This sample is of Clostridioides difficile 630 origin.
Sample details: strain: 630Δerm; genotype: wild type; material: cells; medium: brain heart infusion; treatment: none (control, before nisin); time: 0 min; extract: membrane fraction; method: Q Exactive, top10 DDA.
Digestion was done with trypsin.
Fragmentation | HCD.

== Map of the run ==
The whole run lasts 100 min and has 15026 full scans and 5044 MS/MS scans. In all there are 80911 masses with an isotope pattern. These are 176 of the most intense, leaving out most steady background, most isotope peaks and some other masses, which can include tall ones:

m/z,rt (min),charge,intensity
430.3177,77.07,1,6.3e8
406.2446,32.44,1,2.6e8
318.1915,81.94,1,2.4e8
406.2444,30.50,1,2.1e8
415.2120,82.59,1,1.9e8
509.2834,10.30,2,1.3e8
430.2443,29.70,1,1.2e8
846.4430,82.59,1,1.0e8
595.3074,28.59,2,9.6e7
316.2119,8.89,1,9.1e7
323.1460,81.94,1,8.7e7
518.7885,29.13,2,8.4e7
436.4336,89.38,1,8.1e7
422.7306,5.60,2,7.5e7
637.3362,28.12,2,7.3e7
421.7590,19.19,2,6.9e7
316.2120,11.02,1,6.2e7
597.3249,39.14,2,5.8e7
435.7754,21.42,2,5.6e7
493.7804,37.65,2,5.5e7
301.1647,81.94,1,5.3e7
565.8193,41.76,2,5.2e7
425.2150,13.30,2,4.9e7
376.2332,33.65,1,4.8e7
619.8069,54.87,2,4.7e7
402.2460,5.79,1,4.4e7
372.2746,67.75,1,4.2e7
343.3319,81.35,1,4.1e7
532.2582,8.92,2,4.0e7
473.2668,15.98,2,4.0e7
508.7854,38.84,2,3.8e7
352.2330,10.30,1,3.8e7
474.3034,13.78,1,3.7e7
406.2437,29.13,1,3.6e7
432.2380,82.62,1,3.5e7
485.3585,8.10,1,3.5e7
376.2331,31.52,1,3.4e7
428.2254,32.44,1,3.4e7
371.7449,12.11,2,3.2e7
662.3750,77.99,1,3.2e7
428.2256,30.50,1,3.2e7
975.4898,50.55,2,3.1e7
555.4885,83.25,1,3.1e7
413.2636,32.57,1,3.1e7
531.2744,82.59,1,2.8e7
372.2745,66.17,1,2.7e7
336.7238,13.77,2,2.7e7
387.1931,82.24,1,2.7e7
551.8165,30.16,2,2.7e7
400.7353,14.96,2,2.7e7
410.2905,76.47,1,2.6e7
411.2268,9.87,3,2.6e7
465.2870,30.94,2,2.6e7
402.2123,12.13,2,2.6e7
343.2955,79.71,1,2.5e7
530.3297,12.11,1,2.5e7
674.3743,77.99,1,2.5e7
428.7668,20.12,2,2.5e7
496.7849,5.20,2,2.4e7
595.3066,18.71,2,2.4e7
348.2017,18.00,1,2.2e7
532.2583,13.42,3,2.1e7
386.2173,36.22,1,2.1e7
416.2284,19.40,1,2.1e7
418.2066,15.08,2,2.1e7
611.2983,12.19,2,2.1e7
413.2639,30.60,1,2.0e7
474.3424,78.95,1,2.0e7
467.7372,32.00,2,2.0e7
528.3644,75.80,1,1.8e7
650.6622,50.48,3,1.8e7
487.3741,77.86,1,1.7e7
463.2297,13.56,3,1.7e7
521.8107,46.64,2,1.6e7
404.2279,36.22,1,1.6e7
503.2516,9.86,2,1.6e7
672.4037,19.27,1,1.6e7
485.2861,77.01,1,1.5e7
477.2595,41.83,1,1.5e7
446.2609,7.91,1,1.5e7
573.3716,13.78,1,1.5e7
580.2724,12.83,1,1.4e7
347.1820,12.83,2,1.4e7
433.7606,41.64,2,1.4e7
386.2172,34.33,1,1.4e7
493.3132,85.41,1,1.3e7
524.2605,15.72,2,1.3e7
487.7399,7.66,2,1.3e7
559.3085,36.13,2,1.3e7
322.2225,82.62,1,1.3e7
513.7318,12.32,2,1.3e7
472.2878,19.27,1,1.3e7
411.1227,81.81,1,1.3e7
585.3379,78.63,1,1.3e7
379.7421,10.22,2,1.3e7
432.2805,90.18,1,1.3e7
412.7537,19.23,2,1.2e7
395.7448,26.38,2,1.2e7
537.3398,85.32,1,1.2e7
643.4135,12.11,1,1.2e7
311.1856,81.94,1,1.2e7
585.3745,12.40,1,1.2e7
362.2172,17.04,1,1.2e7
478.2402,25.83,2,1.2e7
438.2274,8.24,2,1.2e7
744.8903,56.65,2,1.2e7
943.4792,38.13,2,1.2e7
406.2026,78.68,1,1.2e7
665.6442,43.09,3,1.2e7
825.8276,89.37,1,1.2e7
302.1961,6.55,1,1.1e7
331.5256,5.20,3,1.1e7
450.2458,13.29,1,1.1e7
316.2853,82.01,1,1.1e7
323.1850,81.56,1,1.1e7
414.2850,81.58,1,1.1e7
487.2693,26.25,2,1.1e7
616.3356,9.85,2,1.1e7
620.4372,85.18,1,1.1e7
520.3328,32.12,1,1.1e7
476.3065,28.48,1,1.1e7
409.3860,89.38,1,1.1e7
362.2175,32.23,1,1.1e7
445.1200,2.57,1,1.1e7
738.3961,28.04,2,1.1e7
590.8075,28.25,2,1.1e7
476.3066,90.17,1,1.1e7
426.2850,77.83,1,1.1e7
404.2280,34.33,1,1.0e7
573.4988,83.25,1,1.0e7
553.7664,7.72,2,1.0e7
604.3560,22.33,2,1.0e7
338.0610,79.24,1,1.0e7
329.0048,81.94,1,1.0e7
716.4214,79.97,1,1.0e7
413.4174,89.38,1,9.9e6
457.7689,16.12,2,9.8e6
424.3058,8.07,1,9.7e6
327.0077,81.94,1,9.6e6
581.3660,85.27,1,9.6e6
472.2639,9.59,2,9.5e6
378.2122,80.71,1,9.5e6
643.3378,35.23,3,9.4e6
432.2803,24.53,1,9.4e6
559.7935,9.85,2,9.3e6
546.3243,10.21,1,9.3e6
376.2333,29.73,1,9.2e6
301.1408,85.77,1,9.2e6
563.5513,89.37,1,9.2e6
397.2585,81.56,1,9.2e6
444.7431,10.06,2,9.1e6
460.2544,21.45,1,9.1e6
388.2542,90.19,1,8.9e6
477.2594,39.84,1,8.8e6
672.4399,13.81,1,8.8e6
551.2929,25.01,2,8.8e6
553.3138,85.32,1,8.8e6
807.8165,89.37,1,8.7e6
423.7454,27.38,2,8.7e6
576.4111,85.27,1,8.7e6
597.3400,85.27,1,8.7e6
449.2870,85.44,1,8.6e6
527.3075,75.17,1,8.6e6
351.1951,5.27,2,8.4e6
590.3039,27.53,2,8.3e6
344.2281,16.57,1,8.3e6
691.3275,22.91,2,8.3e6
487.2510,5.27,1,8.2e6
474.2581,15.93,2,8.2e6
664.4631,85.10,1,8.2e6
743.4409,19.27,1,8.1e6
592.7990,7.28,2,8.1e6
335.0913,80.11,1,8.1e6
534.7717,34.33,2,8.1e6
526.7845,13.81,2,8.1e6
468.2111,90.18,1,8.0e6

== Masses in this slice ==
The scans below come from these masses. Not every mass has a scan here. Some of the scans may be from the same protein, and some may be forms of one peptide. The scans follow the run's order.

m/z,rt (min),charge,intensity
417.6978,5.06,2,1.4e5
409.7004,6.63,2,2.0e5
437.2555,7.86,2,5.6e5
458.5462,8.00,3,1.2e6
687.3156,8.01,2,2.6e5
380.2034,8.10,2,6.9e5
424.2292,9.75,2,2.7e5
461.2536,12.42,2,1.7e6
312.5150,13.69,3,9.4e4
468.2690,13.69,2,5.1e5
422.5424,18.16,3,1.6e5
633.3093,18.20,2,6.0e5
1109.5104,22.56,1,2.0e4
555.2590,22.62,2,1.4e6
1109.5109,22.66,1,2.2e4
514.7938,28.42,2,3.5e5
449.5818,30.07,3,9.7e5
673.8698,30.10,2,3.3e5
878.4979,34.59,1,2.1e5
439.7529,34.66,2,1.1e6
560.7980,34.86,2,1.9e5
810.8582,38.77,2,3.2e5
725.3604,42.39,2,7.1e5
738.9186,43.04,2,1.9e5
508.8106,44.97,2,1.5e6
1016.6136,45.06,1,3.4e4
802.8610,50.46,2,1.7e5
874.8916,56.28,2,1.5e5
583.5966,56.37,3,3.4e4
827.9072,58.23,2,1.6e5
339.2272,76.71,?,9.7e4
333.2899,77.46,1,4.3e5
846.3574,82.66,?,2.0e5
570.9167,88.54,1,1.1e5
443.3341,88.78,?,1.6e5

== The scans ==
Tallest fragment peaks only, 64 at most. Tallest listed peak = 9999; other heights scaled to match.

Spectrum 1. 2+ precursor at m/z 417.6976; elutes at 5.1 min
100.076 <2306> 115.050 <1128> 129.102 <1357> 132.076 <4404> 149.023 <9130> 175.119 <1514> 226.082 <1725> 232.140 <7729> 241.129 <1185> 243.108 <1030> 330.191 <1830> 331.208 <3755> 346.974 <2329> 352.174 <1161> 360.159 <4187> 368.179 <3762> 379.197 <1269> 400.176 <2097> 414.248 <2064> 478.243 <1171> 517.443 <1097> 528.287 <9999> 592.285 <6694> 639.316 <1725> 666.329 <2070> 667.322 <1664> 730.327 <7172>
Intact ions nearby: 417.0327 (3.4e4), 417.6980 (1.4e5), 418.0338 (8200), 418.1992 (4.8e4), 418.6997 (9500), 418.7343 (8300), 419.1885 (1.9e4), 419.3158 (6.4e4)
Assignments: 175.119 = y1 +R; 232.140 = y2 +G; 331.208 = y3 +V; 478.243 = y4 +M(+15.99); 592.285 = y5 +N; 243.108 = b2 +NQ; 414.248 = y4-CH4SO; 528.287 = y5-CH4SO; 226.082 = b2-NH3
First choice: NQNM(+15.99)VGR
Chance of being right: 99%
Protein: Membrane protein (CD630_00300, Q18CB5)

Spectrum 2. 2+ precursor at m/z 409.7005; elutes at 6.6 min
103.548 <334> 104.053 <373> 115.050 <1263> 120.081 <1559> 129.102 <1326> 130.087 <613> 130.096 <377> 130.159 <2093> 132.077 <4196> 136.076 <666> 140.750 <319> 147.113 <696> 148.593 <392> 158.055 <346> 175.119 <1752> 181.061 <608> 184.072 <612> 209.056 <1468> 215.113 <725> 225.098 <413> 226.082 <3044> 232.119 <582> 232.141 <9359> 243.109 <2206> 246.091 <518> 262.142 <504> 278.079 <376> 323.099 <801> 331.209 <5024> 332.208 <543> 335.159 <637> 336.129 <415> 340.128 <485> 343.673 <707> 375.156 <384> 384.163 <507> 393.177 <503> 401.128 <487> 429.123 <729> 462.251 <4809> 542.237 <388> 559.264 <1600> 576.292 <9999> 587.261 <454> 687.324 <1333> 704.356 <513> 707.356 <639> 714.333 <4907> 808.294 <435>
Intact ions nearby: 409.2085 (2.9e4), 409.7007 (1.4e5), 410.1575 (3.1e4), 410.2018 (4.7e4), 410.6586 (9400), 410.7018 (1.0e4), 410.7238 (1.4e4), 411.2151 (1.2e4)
Relative to scan 1, the neutral mass is about 15.99 Da lighter. Shared peaks include scan 1's b2, y1, y2 and y3. Shifted by that mass: that scan's y4 to 462.251, y5 to 576.292.
Assignments: 175.119 = y1 +R; 232.141 = y2 +G; 331.209 = y3 +V; 462.251 = y4 +M; 576.292 = y5 +N; 704.356 = y6 +Q; 243.109 = b2 +NQ; 587.261 = b5 +NMV; 559.264 = y5-NH3; 687.324 = y6-NH3; 225.098 = b2-H2O; 226.082 = b2-NH3; 340.128 = b3-NH3; 215.113 = a2; 246.091 = int NM; 104.053 = imm(M)
First choice: NQNMVGR
Chance of being right: 99%
Protein: Membrane protein (CD630_00300, Q18CB5)

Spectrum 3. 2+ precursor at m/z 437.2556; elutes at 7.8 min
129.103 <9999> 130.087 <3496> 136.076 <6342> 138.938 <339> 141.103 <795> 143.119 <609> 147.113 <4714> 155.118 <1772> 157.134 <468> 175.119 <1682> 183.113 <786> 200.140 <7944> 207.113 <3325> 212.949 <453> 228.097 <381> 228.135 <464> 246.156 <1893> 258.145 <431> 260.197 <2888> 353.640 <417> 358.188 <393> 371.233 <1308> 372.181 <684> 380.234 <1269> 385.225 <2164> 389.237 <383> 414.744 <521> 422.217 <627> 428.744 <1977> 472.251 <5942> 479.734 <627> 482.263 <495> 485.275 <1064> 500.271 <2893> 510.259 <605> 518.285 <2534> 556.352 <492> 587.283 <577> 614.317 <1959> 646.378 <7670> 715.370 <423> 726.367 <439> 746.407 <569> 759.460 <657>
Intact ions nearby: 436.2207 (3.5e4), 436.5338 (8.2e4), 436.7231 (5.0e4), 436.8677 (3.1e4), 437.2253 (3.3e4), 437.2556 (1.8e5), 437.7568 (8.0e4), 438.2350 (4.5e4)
Assignments: 147.113 = y1 +K; 260.197 = y2 +I; 389.237 = y3 +E; 518.285 = y4 +E; 646.378 = y5 +K; 759.460 = y6 +I; 380.234 = y6++; 228.135 = b2 +NI; 485.275 = b4 +KE; 614.317 = b5 +E; 129.103 = y1-H2O; 130.087 = y1-NH3; 371.233 = y3-H2O; 500.271 = y4-H2O; 200.140 = a2; 428.744 = prec-NH3++; 258.145 = int KE
First choice: NIKEEIK
Chance of being right: 98%
Protein: Flagellar protein FliL (fliL, Q18D03)

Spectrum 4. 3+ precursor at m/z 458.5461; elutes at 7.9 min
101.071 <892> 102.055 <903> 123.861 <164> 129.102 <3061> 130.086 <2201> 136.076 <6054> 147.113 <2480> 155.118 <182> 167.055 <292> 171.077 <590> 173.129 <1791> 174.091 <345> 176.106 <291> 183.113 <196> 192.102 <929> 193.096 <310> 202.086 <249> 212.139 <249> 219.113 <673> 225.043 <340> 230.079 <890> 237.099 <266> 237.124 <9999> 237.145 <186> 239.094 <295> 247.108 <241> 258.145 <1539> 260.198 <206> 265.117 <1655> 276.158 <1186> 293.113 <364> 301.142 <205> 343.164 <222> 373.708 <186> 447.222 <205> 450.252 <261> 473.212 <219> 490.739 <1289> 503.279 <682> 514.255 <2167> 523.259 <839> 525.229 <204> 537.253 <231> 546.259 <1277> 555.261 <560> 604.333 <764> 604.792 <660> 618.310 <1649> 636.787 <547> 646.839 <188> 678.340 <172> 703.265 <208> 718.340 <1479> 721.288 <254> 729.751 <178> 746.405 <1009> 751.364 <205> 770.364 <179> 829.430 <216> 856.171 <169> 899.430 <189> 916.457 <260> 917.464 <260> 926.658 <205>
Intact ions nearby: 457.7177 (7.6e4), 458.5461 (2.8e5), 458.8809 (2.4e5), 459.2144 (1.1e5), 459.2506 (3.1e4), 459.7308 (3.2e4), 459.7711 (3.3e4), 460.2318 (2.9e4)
Assignments: 147.113 = y1 +K; 276.158 = y2 +E; 503.279 = y4 +NI; 618.310 = y5 +D; 746.405 = y6 +K; 373.708 = y6++; 447.222 = y7++ +M(+15.99); 490.739 = y8++ +S; 555.261 = y9++ +E; 636.787 = y10++ +Y; 265.117 = b2 +TY; 129.102 = y1-H2O; 130.086 = y1-NH3; 258.145 = y2-H2O; 301.142 = y5-NH3++; 523.259 = y9-CH4SO++; 546.259 = y9-H2O++; 604.792 = y10-CH4SO++; 247.108 = b2-H2O; 237.124 = a2; 230.079 = int DN; 293.113 = int YE; 343.164 = int DNI; 102.055 = imm(E); 136.076 = imm(Y)
First choice: TYESM(+15.99)KDNIEK
Chance of being right: 99%
Protein: Membrane protein (CD630_00300, Q18CB5)

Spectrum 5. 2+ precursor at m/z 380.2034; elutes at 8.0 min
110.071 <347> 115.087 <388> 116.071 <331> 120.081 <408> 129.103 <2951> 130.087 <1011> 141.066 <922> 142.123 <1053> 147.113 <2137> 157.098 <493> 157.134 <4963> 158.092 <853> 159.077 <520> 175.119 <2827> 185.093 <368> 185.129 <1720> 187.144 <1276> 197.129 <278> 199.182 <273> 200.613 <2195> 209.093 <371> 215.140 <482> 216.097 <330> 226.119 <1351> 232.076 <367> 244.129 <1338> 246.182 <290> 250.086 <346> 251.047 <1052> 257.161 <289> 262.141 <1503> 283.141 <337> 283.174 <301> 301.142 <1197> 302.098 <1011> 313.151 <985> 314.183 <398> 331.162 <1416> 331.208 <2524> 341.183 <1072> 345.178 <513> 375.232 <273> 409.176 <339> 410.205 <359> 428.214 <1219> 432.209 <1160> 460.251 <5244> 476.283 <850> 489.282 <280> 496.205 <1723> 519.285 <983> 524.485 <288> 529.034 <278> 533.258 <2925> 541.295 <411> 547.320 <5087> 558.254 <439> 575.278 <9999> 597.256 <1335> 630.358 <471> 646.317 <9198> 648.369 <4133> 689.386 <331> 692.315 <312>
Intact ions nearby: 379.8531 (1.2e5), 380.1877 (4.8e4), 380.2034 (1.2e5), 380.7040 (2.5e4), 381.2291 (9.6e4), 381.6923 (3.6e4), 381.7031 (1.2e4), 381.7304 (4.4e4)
Assignments: 175.119 = y1 +R; 331.208 = y3 +GV; 460.251 = y4 +E; 575.278 = y5 +D; 646.317 = y6 +A; 185.129 = b2 +LA; 158.092 = y1-NH3; 257.161 = y2-NH3; 314.183 = y3-NH3; 558.254 = y5-NH3; 157.134 = a2; 129.103 = int GV-CO; 157.098 = int GV; 302.098 = int DEG
First choice: LADEGVR
Chance of being right: 98%
Protein: Flagellar protein FliL (fliL, Q18D03)

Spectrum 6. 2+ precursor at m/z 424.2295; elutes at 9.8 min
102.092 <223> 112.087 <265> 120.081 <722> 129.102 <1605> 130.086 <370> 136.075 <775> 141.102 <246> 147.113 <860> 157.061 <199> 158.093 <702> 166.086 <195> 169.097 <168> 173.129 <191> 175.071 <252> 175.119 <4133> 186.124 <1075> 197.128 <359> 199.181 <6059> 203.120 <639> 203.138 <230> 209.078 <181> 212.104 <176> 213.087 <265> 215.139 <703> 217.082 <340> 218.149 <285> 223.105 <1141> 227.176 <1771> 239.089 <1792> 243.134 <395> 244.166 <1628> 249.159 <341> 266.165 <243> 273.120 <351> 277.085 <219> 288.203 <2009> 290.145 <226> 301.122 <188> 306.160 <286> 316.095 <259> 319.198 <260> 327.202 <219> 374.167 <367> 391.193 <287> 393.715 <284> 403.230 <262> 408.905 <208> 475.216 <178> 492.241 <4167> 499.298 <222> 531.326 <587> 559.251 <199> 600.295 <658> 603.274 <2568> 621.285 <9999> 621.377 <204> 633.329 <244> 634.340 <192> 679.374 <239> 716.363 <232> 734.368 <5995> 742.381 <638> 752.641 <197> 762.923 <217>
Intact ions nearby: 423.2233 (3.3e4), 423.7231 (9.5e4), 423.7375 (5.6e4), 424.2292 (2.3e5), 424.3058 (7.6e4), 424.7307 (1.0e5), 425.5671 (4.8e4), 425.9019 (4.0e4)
Assignments: 175.119 = y1 +R; 290.145 = y2 +D; 391.193 = y3 +T; 492.241 = y4 +T; 621.285 = y5 +E; 734.368 = y6 +L; 227.176 = b2 +IL; 158.093 = y1-NH3; 273.120 = y2-NH3; 374.167 = y3-NH3; 475.216 = y4-NH3; 603.274 = y5-H2O; 716.363 = y6-H2O; 199.181 = a2; 215.139 = int LE-CO; 217.082 = int TD; 243.134 = int LE; 112.087 = imm(R-NH3)
First choice: ILETTDR
Chance of being right: 99%
Protein: Aminotransferase (CD630_36640, Q181R8)

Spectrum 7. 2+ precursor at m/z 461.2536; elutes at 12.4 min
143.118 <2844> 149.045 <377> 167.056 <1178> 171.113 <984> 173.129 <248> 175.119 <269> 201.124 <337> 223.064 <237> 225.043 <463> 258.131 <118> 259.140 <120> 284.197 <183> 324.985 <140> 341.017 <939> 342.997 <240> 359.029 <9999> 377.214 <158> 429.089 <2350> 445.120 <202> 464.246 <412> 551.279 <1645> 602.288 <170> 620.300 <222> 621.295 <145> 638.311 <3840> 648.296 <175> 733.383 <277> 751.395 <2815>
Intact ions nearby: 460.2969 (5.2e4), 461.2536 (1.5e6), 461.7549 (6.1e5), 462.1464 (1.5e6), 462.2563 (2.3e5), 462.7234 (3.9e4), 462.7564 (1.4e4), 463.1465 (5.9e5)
Assignments: 175.119 = y1 +R; 377.214 = y3 +TT; 464.246 = y4 +S; 551.279 = y5 +S; 638.311 = y6 +S; 751.395 = y7 +L; 171.113 = b2 +GI; 284.197 = b3 +L; 259.140 = y2-NH3; 620.300 = y6-H2O; 733.383 = y7-H2O; 143.118 = a2; 173.129 = int LS-CO; 201.124 = int LS
First choice: GILSSSTTR
Chance of being right: 50%
Close rivals: GLLSSSTTR 50%
I/L variants: identical fragment masses.
Protein: Membrane protein (CD630_00300, Q18CB5)

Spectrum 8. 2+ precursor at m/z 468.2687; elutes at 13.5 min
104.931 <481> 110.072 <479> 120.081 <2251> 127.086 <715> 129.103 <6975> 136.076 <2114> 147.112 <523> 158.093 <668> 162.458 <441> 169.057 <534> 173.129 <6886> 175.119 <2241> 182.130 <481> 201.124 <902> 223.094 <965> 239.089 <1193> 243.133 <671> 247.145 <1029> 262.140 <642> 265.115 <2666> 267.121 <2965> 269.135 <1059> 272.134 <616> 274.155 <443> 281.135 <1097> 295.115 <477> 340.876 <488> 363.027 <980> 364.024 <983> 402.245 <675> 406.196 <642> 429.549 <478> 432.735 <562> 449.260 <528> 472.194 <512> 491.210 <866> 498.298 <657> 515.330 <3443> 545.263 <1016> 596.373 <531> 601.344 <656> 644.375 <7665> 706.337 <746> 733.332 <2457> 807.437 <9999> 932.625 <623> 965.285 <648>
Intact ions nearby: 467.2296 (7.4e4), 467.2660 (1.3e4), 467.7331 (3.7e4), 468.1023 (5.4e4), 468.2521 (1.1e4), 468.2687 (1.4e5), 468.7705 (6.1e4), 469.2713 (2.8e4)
Assignments: 175.119 = y1 +R; 402.245 = y3 +IN; 515.330 = y4 +L; 644.375 = y5 +E; 807.437 = y6 +Y; 158.093 = y1-NH3; 272.134 = y2-NH3; 498.298 = y4-NH3; 274.155 = b2-H2O; 406.196 = int YEL; 136.076 = imm(Y)
First choice: KYELINR
Chance of being right: 99%
Protein: Membrane protein (CD630_00300, Q18CB5)

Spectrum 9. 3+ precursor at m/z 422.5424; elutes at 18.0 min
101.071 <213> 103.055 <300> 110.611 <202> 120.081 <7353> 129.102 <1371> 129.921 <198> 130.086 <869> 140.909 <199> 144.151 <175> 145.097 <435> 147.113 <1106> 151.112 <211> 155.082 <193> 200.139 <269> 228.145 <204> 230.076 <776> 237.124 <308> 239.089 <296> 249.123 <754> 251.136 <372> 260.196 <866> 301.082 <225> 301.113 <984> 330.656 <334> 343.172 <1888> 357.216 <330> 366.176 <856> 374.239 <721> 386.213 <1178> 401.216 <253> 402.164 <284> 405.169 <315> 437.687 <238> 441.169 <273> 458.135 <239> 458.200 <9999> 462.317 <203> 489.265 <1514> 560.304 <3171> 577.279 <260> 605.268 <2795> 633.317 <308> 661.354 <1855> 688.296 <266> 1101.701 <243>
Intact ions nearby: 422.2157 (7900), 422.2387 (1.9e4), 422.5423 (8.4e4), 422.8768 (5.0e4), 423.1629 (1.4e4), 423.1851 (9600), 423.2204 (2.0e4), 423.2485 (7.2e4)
Assignments: 147.113 = y1 +K; 260.196 = y2 +L; 374.239 = y3 +N; 489.265 = y4 +D; 560.304 = y5 +A; 661.354 = y6 +T; 228.145 = b2 +RA; 343.172 = b3 +D; 458.200 = b4 +D; 605.268 = b5 +F; 129.102 = y1-H2O; 130.086 = y1-NH3; 357.216 = y3-NH3; 441.169 = b4-NH3; 437.687 = b8-H2O++; 230.076 = int DN; 249.123 = int FT; 301.113 = int ADN; 402.164 = int TADN; 120.081 = imm(F)
First choice: RADDFTADNLK
Chance of being right: 99%
Protein: Flagellar protein FliL (fliL, Q18D03)

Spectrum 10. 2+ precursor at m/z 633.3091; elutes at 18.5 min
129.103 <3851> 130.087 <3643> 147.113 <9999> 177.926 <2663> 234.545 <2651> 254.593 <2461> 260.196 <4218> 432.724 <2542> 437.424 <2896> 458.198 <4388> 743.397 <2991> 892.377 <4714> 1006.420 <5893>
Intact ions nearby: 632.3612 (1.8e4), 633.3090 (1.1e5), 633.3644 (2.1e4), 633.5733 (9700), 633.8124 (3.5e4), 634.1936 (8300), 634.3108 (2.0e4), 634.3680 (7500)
Same neutral mass as scan 9, at another charge and at about the same time. The peaks in common include that scan's b4, y1 and y2.
Assignments: 147.113 = y1 +K; 260.196 = y2 +L; 458.198 = b4; 892.377 = b8; 1006.420 = b9 +N; 129.103 = y1-H2O; 130.087 = y1-NH3
First choice: RADDFTADNLK
Chance of being right: 90%
Protein: Flagellar protein FliL (fliL, Q18D03)

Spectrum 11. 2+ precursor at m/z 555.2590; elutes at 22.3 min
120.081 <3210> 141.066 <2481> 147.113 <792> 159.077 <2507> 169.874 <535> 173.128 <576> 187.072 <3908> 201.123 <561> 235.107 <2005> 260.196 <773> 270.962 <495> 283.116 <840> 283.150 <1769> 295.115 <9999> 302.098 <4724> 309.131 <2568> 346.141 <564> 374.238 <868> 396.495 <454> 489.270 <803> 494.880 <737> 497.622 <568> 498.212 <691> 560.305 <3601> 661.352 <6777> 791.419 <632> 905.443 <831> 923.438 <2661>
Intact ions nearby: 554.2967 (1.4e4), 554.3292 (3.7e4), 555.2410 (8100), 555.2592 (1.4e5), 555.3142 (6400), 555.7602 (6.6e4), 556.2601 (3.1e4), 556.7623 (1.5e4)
Compared with scan 10, this peptide measures about 156.10 Da lighter. Recurring here: that scan's y1 and y2. Shifted by that mass: scan 10's b4 to 302.098 (b3 here).
Assignments: 147.113 = y1 +K; 260.196 = y2 +L; 374.238 = y3 +N; 489.270 = y4 +D; 560.305 = y5 +A; 661.352 = y6 +T; 923.438 = y8 +DF; 187.072 = b2 +AD; 302.098 = b3 +D; 905.443 = y8-H2O; 159.077 = a2; 120.081 = imm(F)
First choice: ADDFTADNLK
Chance of being right: 99%
Protein: Flagellar protein FliL (fliL, Q18D03)

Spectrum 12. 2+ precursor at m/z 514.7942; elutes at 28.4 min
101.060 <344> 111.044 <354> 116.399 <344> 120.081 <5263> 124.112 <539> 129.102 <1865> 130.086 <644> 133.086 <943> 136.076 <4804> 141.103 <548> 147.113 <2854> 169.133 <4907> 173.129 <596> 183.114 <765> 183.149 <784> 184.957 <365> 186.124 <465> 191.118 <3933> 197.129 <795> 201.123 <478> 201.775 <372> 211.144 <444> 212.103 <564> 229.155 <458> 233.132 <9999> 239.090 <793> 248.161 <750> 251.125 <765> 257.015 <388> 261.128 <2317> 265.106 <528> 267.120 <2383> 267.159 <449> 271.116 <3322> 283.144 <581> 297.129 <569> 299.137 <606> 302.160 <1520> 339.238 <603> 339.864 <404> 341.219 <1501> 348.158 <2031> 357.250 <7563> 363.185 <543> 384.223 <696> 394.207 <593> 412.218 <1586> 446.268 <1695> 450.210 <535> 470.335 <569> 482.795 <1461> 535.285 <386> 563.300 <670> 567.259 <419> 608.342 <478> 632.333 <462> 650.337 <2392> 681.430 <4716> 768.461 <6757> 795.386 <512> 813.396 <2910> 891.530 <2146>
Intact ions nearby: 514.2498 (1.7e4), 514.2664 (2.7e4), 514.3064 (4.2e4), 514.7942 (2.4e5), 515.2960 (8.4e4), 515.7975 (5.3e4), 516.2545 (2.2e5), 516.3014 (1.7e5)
Assignments: 147.113 = y1 +K; 357.250 = y3 +PL; 470.335 = y4 +L; 681.430 = y6 +PN; 341.219 = y6++; 768.461 = y7 +S; 261.128 = b2 +M(+15.99)I; 348.158 = b3 +S; 129.102 = y1-H2O; 130.086 = y1-NH3; 339.238 = y3-H2O; 197.129 = b2-CH4SO; 608.342 = b6-CH4SO; 233.132 = a2; 482.795 = prec-CH4SO++; 299.137 = int SPN; 412.218 = int ISPN
First choice: M(+15.99)ISPNLPLK
Chance of being right: 99%
Protein: Nucleoside triphosphate transferase (CD630_02420, Q18CY2)

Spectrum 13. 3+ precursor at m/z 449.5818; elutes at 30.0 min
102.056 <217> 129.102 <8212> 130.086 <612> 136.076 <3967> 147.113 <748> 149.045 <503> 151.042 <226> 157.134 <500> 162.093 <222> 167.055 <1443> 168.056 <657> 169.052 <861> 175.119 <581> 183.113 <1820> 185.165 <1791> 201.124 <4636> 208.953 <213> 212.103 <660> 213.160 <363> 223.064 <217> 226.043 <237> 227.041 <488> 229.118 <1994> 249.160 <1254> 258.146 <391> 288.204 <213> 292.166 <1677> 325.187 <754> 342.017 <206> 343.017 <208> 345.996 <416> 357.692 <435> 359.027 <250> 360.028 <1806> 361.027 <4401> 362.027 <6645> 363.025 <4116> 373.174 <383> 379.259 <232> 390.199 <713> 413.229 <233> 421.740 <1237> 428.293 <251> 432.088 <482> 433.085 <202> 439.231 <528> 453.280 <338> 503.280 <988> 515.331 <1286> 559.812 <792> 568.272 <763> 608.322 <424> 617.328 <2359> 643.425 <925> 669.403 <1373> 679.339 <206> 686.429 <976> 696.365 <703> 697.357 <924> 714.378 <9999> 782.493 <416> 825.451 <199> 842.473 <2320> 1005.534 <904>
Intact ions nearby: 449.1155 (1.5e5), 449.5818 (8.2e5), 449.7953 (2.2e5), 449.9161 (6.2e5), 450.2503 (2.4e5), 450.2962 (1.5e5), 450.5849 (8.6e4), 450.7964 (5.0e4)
Assignments: 147.113 = y1 +K; 390.199 = y3 +NE; 503.280 = y4 +L; 617.328 = y5 +N; 714.378 = y6 +P; 357.692 = y6++; 842.473 = y7 +K; 421.740 = y7++; 1005.534 = y8 +Y; 559.812 = y9++ +L; 229.118 = b2 +LD; 129.102 = y1-H2O; 130.086 = y1-NH3; 258.146 = y2-H2O; 373.174 = y3-NH3; 696.365 = y6-H2O; 697.357 = y6-NH3; 825.451 = y7-NH3; 413.229 = y7-NH3++; 608.322 = y10-H2O++; 201.124 = a2; 212.103 = int PN; 292.166 = int YK; 325.187 = int PNL; 439.231 = int PNLN; 453.280 = int KPNL; 568.272 = int PNLNE; 102.056 = imm(E); 136.076 = imm(Y)
First choice: LDLYKPNLNEK
Chance of being right: 99%
Protein: Membrane protein (CD630_00300, Q18CB5)

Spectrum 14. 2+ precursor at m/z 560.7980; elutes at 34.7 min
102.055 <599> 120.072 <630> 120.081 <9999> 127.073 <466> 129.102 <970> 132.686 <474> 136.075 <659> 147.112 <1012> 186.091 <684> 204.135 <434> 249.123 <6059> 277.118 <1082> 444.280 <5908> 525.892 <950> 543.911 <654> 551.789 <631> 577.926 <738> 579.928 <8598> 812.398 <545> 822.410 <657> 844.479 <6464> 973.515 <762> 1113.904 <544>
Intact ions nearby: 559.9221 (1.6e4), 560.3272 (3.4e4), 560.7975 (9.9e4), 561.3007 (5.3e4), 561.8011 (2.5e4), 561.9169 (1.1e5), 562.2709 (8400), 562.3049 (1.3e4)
Assignments: 147.112 = y1 +K; 444.280 = y4 +PSL; 844.479 = y8; 973.515 = y9 +E; 277.118 = b2 +FE; 129.102 = y1-H2O; 249.123 = a2; 551.789 = prec-H2O++; 102.055 = imm(E); 120.081 = imm(F)
First choice: FEGETLPSLK
Chance of being right: 90%
Protein: Aminotransferase (CD630_36640, Q181R8)

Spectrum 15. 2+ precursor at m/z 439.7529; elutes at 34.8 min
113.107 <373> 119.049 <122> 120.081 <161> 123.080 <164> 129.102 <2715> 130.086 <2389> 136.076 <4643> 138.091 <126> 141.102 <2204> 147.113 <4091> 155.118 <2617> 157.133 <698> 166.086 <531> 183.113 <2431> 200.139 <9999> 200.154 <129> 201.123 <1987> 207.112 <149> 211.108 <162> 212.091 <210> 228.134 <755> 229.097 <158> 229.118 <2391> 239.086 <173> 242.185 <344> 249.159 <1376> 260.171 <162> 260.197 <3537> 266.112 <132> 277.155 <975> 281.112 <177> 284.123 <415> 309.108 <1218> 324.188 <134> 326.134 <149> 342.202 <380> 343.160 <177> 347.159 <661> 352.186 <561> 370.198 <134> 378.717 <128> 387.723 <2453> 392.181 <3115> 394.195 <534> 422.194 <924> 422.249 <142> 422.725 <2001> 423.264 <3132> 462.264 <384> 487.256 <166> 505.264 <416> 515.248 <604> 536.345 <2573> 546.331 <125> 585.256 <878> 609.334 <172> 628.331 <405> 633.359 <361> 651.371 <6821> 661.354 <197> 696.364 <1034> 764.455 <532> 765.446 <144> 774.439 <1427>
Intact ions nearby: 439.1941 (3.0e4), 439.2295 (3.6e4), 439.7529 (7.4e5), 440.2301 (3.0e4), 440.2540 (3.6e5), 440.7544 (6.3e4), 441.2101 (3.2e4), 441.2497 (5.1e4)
Assignments: 147.113 = y1 +K; 260.197 = y2 +L; 423.264 = y3 +Y; 536.345 = y4 +I; 651.371 = y5 +D; 764.455 = y6 +I; 228.134 = b2 +NI; 343.160 = b3 +D; 129.102 = y1-H2O; 130.086 = y1-NH3; 242.185 = y2-H2O; 633.359 = y5-H2O; 211.108 = b2-NH3; 326.134 = b3-NH3; 200.139 = a2; 201.123 = int ID-CO; 229.118 = int ID; 249.159 = int IY-CO; 277.155 = int IY; 342.202 = int IDI; 392.181 = int DIY; 505.264 = int IDIY; 136.076 = imm(Y)
First choice: NIDIYLK
Chance of being right: 98%
Protein: Membrane protein (CD630_00300, Q18CB5)

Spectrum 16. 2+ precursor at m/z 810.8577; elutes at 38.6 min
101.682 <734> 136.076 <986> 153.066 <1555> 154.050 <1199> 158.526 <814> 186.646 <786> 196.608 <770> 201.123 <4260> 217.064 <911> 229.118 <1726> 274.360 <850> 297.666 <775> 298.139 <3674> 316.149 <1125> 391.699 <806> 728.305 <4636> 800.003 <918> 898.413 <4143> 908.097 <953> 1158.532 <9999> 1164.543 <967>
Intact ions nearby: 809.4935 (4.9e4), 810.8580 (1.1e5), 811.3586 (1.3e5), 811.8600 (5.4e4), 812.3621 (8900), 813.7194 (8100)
Assignments: 728.305 = y6; 898.413 = y8 +GI; 1158.532 = y10 +PY; 229.118 = b2 +DL; 316.149 = b3 +S; 298.139 = b3-H2O; 201.123 = a2; 136.076 = imm(Y)
First choice: DLSM(+15.99)PYGISTDYDK
Chance of being right: 90%
Protein: Membrane protein (CD630_00300, Q18CB5)

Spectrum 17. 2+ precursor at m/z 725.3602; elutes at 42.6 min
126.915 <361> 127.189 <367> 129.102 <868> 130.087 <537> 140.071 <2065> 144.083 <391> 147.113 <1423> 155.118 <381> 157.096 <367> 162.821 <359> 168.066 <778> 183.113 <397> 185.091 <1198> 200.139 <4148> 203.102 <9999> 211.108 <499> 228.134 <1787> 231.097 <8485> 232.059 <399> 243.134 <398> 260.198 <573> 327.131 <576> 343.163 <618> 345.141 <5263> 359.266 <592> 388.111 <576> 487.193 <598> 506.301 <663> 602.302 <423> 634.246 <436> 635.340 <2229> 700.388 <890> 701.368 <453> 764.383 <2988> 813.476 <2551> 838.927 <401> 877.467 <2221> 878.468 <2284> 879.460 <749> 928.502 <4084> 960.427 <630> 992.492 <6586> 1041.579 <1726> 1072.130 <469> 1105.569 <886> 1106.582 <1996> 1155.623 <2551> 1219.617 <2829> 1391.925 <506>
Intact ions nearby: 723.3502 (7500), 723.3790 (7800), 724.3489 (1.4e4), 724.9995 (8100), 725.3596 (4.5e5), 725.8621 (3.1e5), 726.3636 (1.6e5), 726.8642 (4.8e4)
Assignments: 147.113 = y1 +K; 260.198 = y2 +L; 359.266 = y3 +V; 506.301 = y4 +M(+15.99); 635.340 = y5 +E; 764.383 = y6 +E; 877.467 = y7 +L; 992.492 = y8 +D; 1105.569 = y9 +L; 1219.617 = y10 +N; 231.097 = b2 +TE; 345.141 = b3 +N; 129.102 = y1-H2O; 130.087 = y1-NH3; 700.388 = y6-CH4SO; 928.502 = y8-CH4SO; 1041.579 = y9-CH4SO; 1155.623 = y10-CH4SO; 327.131 = b3-H2O; 203.102 = a2; 200.139 = int NL-CO; 228.134 = int NL; 243.134 = int LE; 343.163 = int NLD; 878.468 = y7 isotope
First choice: TENLDLEEM(+15.99)VLK
Chance of being right: 99%
Protein: Flagellar protein FliL (fliL, Q18D03)

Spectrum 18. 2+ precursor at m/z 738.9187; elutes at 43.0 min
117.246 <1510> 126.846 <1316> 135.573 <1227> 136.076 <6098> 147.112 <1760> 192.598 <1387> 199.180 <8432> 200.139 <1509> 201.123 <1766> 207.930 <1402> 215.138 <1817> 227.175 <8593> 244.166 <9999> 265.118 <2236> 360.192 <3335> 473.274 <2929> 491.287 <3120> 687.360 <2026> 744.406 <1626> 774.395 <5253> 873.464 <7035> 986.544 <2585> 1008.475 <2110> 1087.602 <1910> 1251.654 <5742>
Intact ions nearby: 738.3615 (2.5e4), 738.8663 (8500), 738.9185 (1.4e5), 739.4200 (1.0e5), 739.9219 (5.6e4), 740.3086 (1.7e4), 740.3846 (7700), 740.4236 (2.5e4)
Assignments: 147.112 = y1 +K; 244.166 = y2 +P; 687.360 = y6; 774.395 = y7 +S; 873.464 = y8 +V; 986.544 = y9 +I; 1087.602 = y10 +T; 227.175 = b2 +II; 491.287 = b4 +YT; 473.274 = b4-H2O; 199.180 = a2; 215.138 = int TI; 265.118 = int YT; 136.076 = imm(Y)
First choice: IIYTIVSSNEIPK
Chance of being right: 99%
Protein: Membrane protein (CD630_14410, Q18BW1)

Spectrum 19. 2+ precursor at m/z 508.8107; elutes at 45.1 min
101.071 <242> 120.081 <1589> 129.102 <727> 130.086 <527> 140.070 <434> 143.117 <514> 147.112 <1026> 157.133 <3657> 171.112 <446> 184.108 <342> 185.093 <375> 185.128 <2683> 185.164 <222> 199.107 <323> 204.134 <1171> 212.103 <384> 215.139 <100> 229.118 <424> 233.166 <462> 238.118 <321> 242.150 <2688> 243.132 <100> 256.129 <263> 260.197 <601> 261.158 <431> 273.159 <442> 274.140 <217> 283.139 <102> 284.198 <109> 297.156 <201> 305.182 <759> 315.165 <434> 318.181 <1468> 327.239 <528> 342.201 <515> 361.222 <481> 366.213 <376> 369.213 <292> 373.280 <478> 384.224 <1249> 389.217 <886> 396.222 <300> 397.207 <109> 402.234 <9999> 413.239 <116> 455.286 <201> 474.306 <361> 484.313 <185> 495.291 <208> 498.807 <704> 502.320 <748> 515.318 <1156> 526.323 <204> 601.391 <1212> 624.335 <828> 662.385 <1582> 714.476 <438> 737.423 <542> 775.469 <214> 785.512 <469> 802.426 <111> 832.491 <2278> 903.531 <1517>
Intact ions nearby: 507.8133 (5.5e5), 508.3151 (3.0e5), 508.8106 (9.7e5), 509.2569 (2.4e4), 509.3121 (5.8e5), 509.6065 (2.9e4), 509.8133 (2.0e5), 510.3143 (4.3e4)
Assignments: 147.112 = y1 +K; 204.134 = y2 +G; 305.182 = y3 +T; 402.234 = y4 +P; 515.318 = y5 +I; 662.385 = y6 +F; 775.469 = y7 +L; 832.491 = y8 +G; 903.531 = y9 +A; 185.128 = b2 +IA; 242.150 = b3 +G; 129.102 = y1-H2O; 130.086 = y1-NH3; 384.224 = y4-H2O; 157.133 = a2; 143.117 = int GL-CO; 171.112 = int GL; 199.107 = int PT; 233.166 = int LF-CO; 238.118 = int PTG-H2O; 256.129 = int PTG; 261.158 = int LF; 318.181 = int GLF; 369.213 = int IPTG; 389.217 = int AGLF; 120.081 = imm(F)
First choice: IAGLFIPTGK
Chance of being right: 99%
Protein: Flagellar protein FliL (fliL, Q18D03)

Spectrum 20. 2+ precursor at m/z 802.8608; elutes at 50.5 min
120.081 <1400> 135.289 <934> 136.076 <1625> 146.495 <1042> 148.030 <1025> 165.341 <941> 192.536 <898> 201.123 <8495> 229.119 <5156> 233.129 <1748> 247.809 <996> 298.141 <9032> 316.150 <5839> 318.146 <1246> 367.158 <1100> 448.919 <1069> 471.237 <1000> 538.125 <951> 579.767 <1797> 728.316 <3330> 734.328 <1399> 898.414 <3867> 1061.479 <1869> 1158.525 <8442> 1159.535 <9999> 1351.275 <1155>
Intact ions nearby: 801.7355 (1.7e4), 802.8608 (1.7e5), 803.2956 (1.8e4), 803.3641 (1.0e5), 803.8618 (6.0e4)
Relative to scan 16, this peptide measures about 15.99 Da lighter. Recurring here: that scan's b2, b3, y6, y8 and y10.
Assignments: 728.316 = y6; 898.414 = y8 +GI; 1061.479 = y9 +Y; 1158.525 = y10 +P; 579.767 = y10++; 229.119 = b2 +DL; 316.150 = b3 +S; 298.141 = b3-H2O; 201.123 = a2; 318.146 = int PYG; 136.076 = imm(Y); 1159.535 = y10 isotope
First choice: DLSMPYGISTDYDK
Chance of being right: 90%
Protein: Membrane protein (CD630_00300, Q18CB5)

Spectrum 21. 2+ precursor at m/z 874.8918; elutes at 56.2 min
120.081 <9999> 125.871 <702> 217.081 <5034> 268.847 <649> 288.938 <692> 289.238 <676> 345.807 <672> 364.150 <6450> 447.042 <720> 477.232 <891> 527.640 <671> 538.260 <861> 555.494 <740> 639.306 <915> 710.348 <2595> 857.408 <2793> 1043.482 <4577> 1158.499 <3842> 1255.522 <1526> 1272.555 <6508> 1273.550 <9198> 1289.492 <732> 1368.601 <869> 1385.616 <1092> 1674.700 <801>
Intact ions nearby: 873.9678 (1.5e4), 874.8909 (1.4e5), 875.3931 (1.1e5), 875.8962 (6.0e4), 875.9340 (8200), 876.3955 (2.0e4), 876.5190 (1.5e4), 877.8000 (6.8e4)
Assignments: 538.260 = y4; 639.306 = y5 +T; 710.348 = y6 +A; 857.408 = y7 +F; 1043.482 = y9 +GE; 1158.499 = y10 +D; 1272.555 = y11 +N; 1385.616 = y12 +I; 217.081 = b2 +TD; 364.150 = b3 +F; 477.232 = b4 +I; 1255.522 = y11-NH3; 1368.601 = y12-NH3; 120.081 = imm(F); 1273.550 = y11 isotope
First choice: TDFINDGEFATEFSR
Chance of being right: 99%
Protein: Nucleoside triphosphate transferase (CD630_02420, Q18CY2)

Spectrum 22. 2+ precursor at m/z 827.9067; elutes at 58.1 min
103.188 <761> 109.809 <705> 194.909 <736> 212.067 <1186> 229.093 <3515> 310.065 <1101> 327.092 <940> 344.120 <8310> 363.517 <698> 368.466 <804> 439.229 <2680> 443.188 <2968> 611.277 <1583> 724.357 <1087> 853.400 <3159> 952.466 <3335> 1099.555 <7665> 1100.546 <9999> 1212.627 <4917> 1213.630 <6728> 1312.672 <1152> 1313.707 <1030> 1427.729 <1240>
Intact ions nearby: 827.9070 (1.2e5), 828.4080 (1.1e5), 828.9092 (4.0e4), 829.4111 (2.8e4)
Assignments: 439.229 = y3 +TYR; 611.277 = y5 +GD; 724.357 = y6 +L; 853.400 = y7 +E; 952.466 = y8 +V; 1099.555 = y9 +F; 1212.627 = y10 +I; 229.093 = b2 +NN; 344.120 = b3 +D; 443.188 = b4 +V; 212.067 = b2-NH3; 327.092 = b3-NH3; 1213.630 = y10 isotope
First choice: NNDVIFVELGDTYR
Chance of being right: 99%
Protein: Membrane protein (CD630_00300, Q18CB5)

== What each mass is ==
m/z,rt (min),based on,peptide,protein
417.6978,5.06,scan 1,NQNM(+15.99)VGR,Membrane protein (Q18CB5)
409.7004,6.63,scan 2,NQNMVGR,Membrane protein (Q18CB5)
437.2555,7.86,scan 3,NIKEEIK,fliL
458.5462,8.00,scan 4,TYESM(+15.99)KDNIEK,Membrane protein (Q18CB5)
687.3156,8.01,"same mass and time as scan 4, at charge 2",TYESM(+15.99)KDNIEK,Membrane protein (Q18CB5)
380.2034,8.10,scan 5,LADEGVR,fliL
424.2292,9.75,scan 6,ILETTDR,Aminotransferase (Q181R8)
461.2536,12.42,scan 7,GILSSSTTR (I or L uncertain),Membrane protein (Q18CB5)
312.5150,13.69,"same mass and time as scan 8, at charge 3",KYELINR,Membrane protein (Q18CB5)
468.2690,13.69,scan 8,KYELINR,Membrane protein (Q18CB5)
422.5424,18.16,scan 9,RADDFTADNLK,fliL
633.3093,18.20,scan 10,RADDFTADNLK,fliL
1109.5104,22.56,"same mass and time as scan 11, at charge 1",ADDFTADNLK,fliL
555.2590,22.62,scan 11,ADDFTADNLK,fliL
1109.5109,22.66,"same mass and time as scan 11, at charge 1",ADDFTADNLK,fliL
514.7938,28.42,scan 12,M(+15.99)ISPNLPLK,Nucleoside triphosphate transferase (Q18CY2)
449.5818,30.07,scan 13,LDLYKPNLNEK,Membrane protein (Q18CB5)
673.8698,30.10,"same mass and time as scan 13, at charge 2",LDLYKPNLNEK,Membrane protein (Q18CB5)
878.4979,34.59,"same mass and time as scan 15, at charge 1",NIDIYLK,Membrane protein (Q18CB5)
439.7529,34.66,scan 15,NIDIYLK,Membrane protein (Q18CB5)
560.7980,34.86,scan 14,FEGETLPSLK,Aminotransferase (Q181R8)
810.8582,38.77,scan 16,DLSM(+15.99)PYGISTDYDK,Membrane protein (Q18CB5)
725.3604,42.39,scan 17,TENLDLEEM(+15.99)VLK,fliL
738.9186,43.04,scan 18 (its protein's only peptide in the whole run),IIYTIVSSNEIPK,Membrane protein (Q18BW1) (rests on one peptide)
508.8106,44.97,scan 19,IAGLFIPTGK,fliL
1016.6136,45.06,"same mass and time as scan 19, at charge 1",IAGLFIPTGK,fliL
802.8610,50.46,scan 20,DLSMPYGISTDYDK,Membrane protein (Q18CB5)
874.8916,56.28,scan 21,TDFINDGEFATEFSR,Nucleoside triphosphate transferase (Q18CY2)
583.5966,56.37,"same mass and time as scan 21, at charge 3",TDFINDGEFATEFSR,Nucleoside triphosphate transferase (Q18CY2)
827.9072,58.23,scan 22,NNDVIFVELGDTYR,Membrane protein (Q18CB5)
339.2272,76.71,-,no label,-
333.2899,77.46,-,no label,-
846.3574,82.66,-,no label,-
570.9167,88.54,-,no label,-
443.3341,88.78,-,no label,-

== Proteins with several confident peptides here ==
- Scans 1, 2, 4, 7, 8, 13, 15, 16, 20 and 22: 8 peptides of Membrane protein (CD630_00300, Q18CB5). These scans cover residues 200-213, 224-266, 308-316 and 338-351 of its 725 residues.
- Scans 3, 5, 9, 10, 11, 17 and 19: 6 peptides of Flagellar protein FliL (fliL, Q18D03). These scans cover residues 37-46, 53-71 and 107-124 of its 147 residues.
- Scans 6 and 14: 2 peptides of Aminotransferase (CD630_36640, Q181R8). These scans cover residues 158-164 and 212-221 of its 398 residues.
- Scans 12 and 21: 2 peptides of Nucleoside triphosphate transferase (CD630_02420, Q18CY2). These scans cover residues 138-152 and 180-188 of its 214 residues.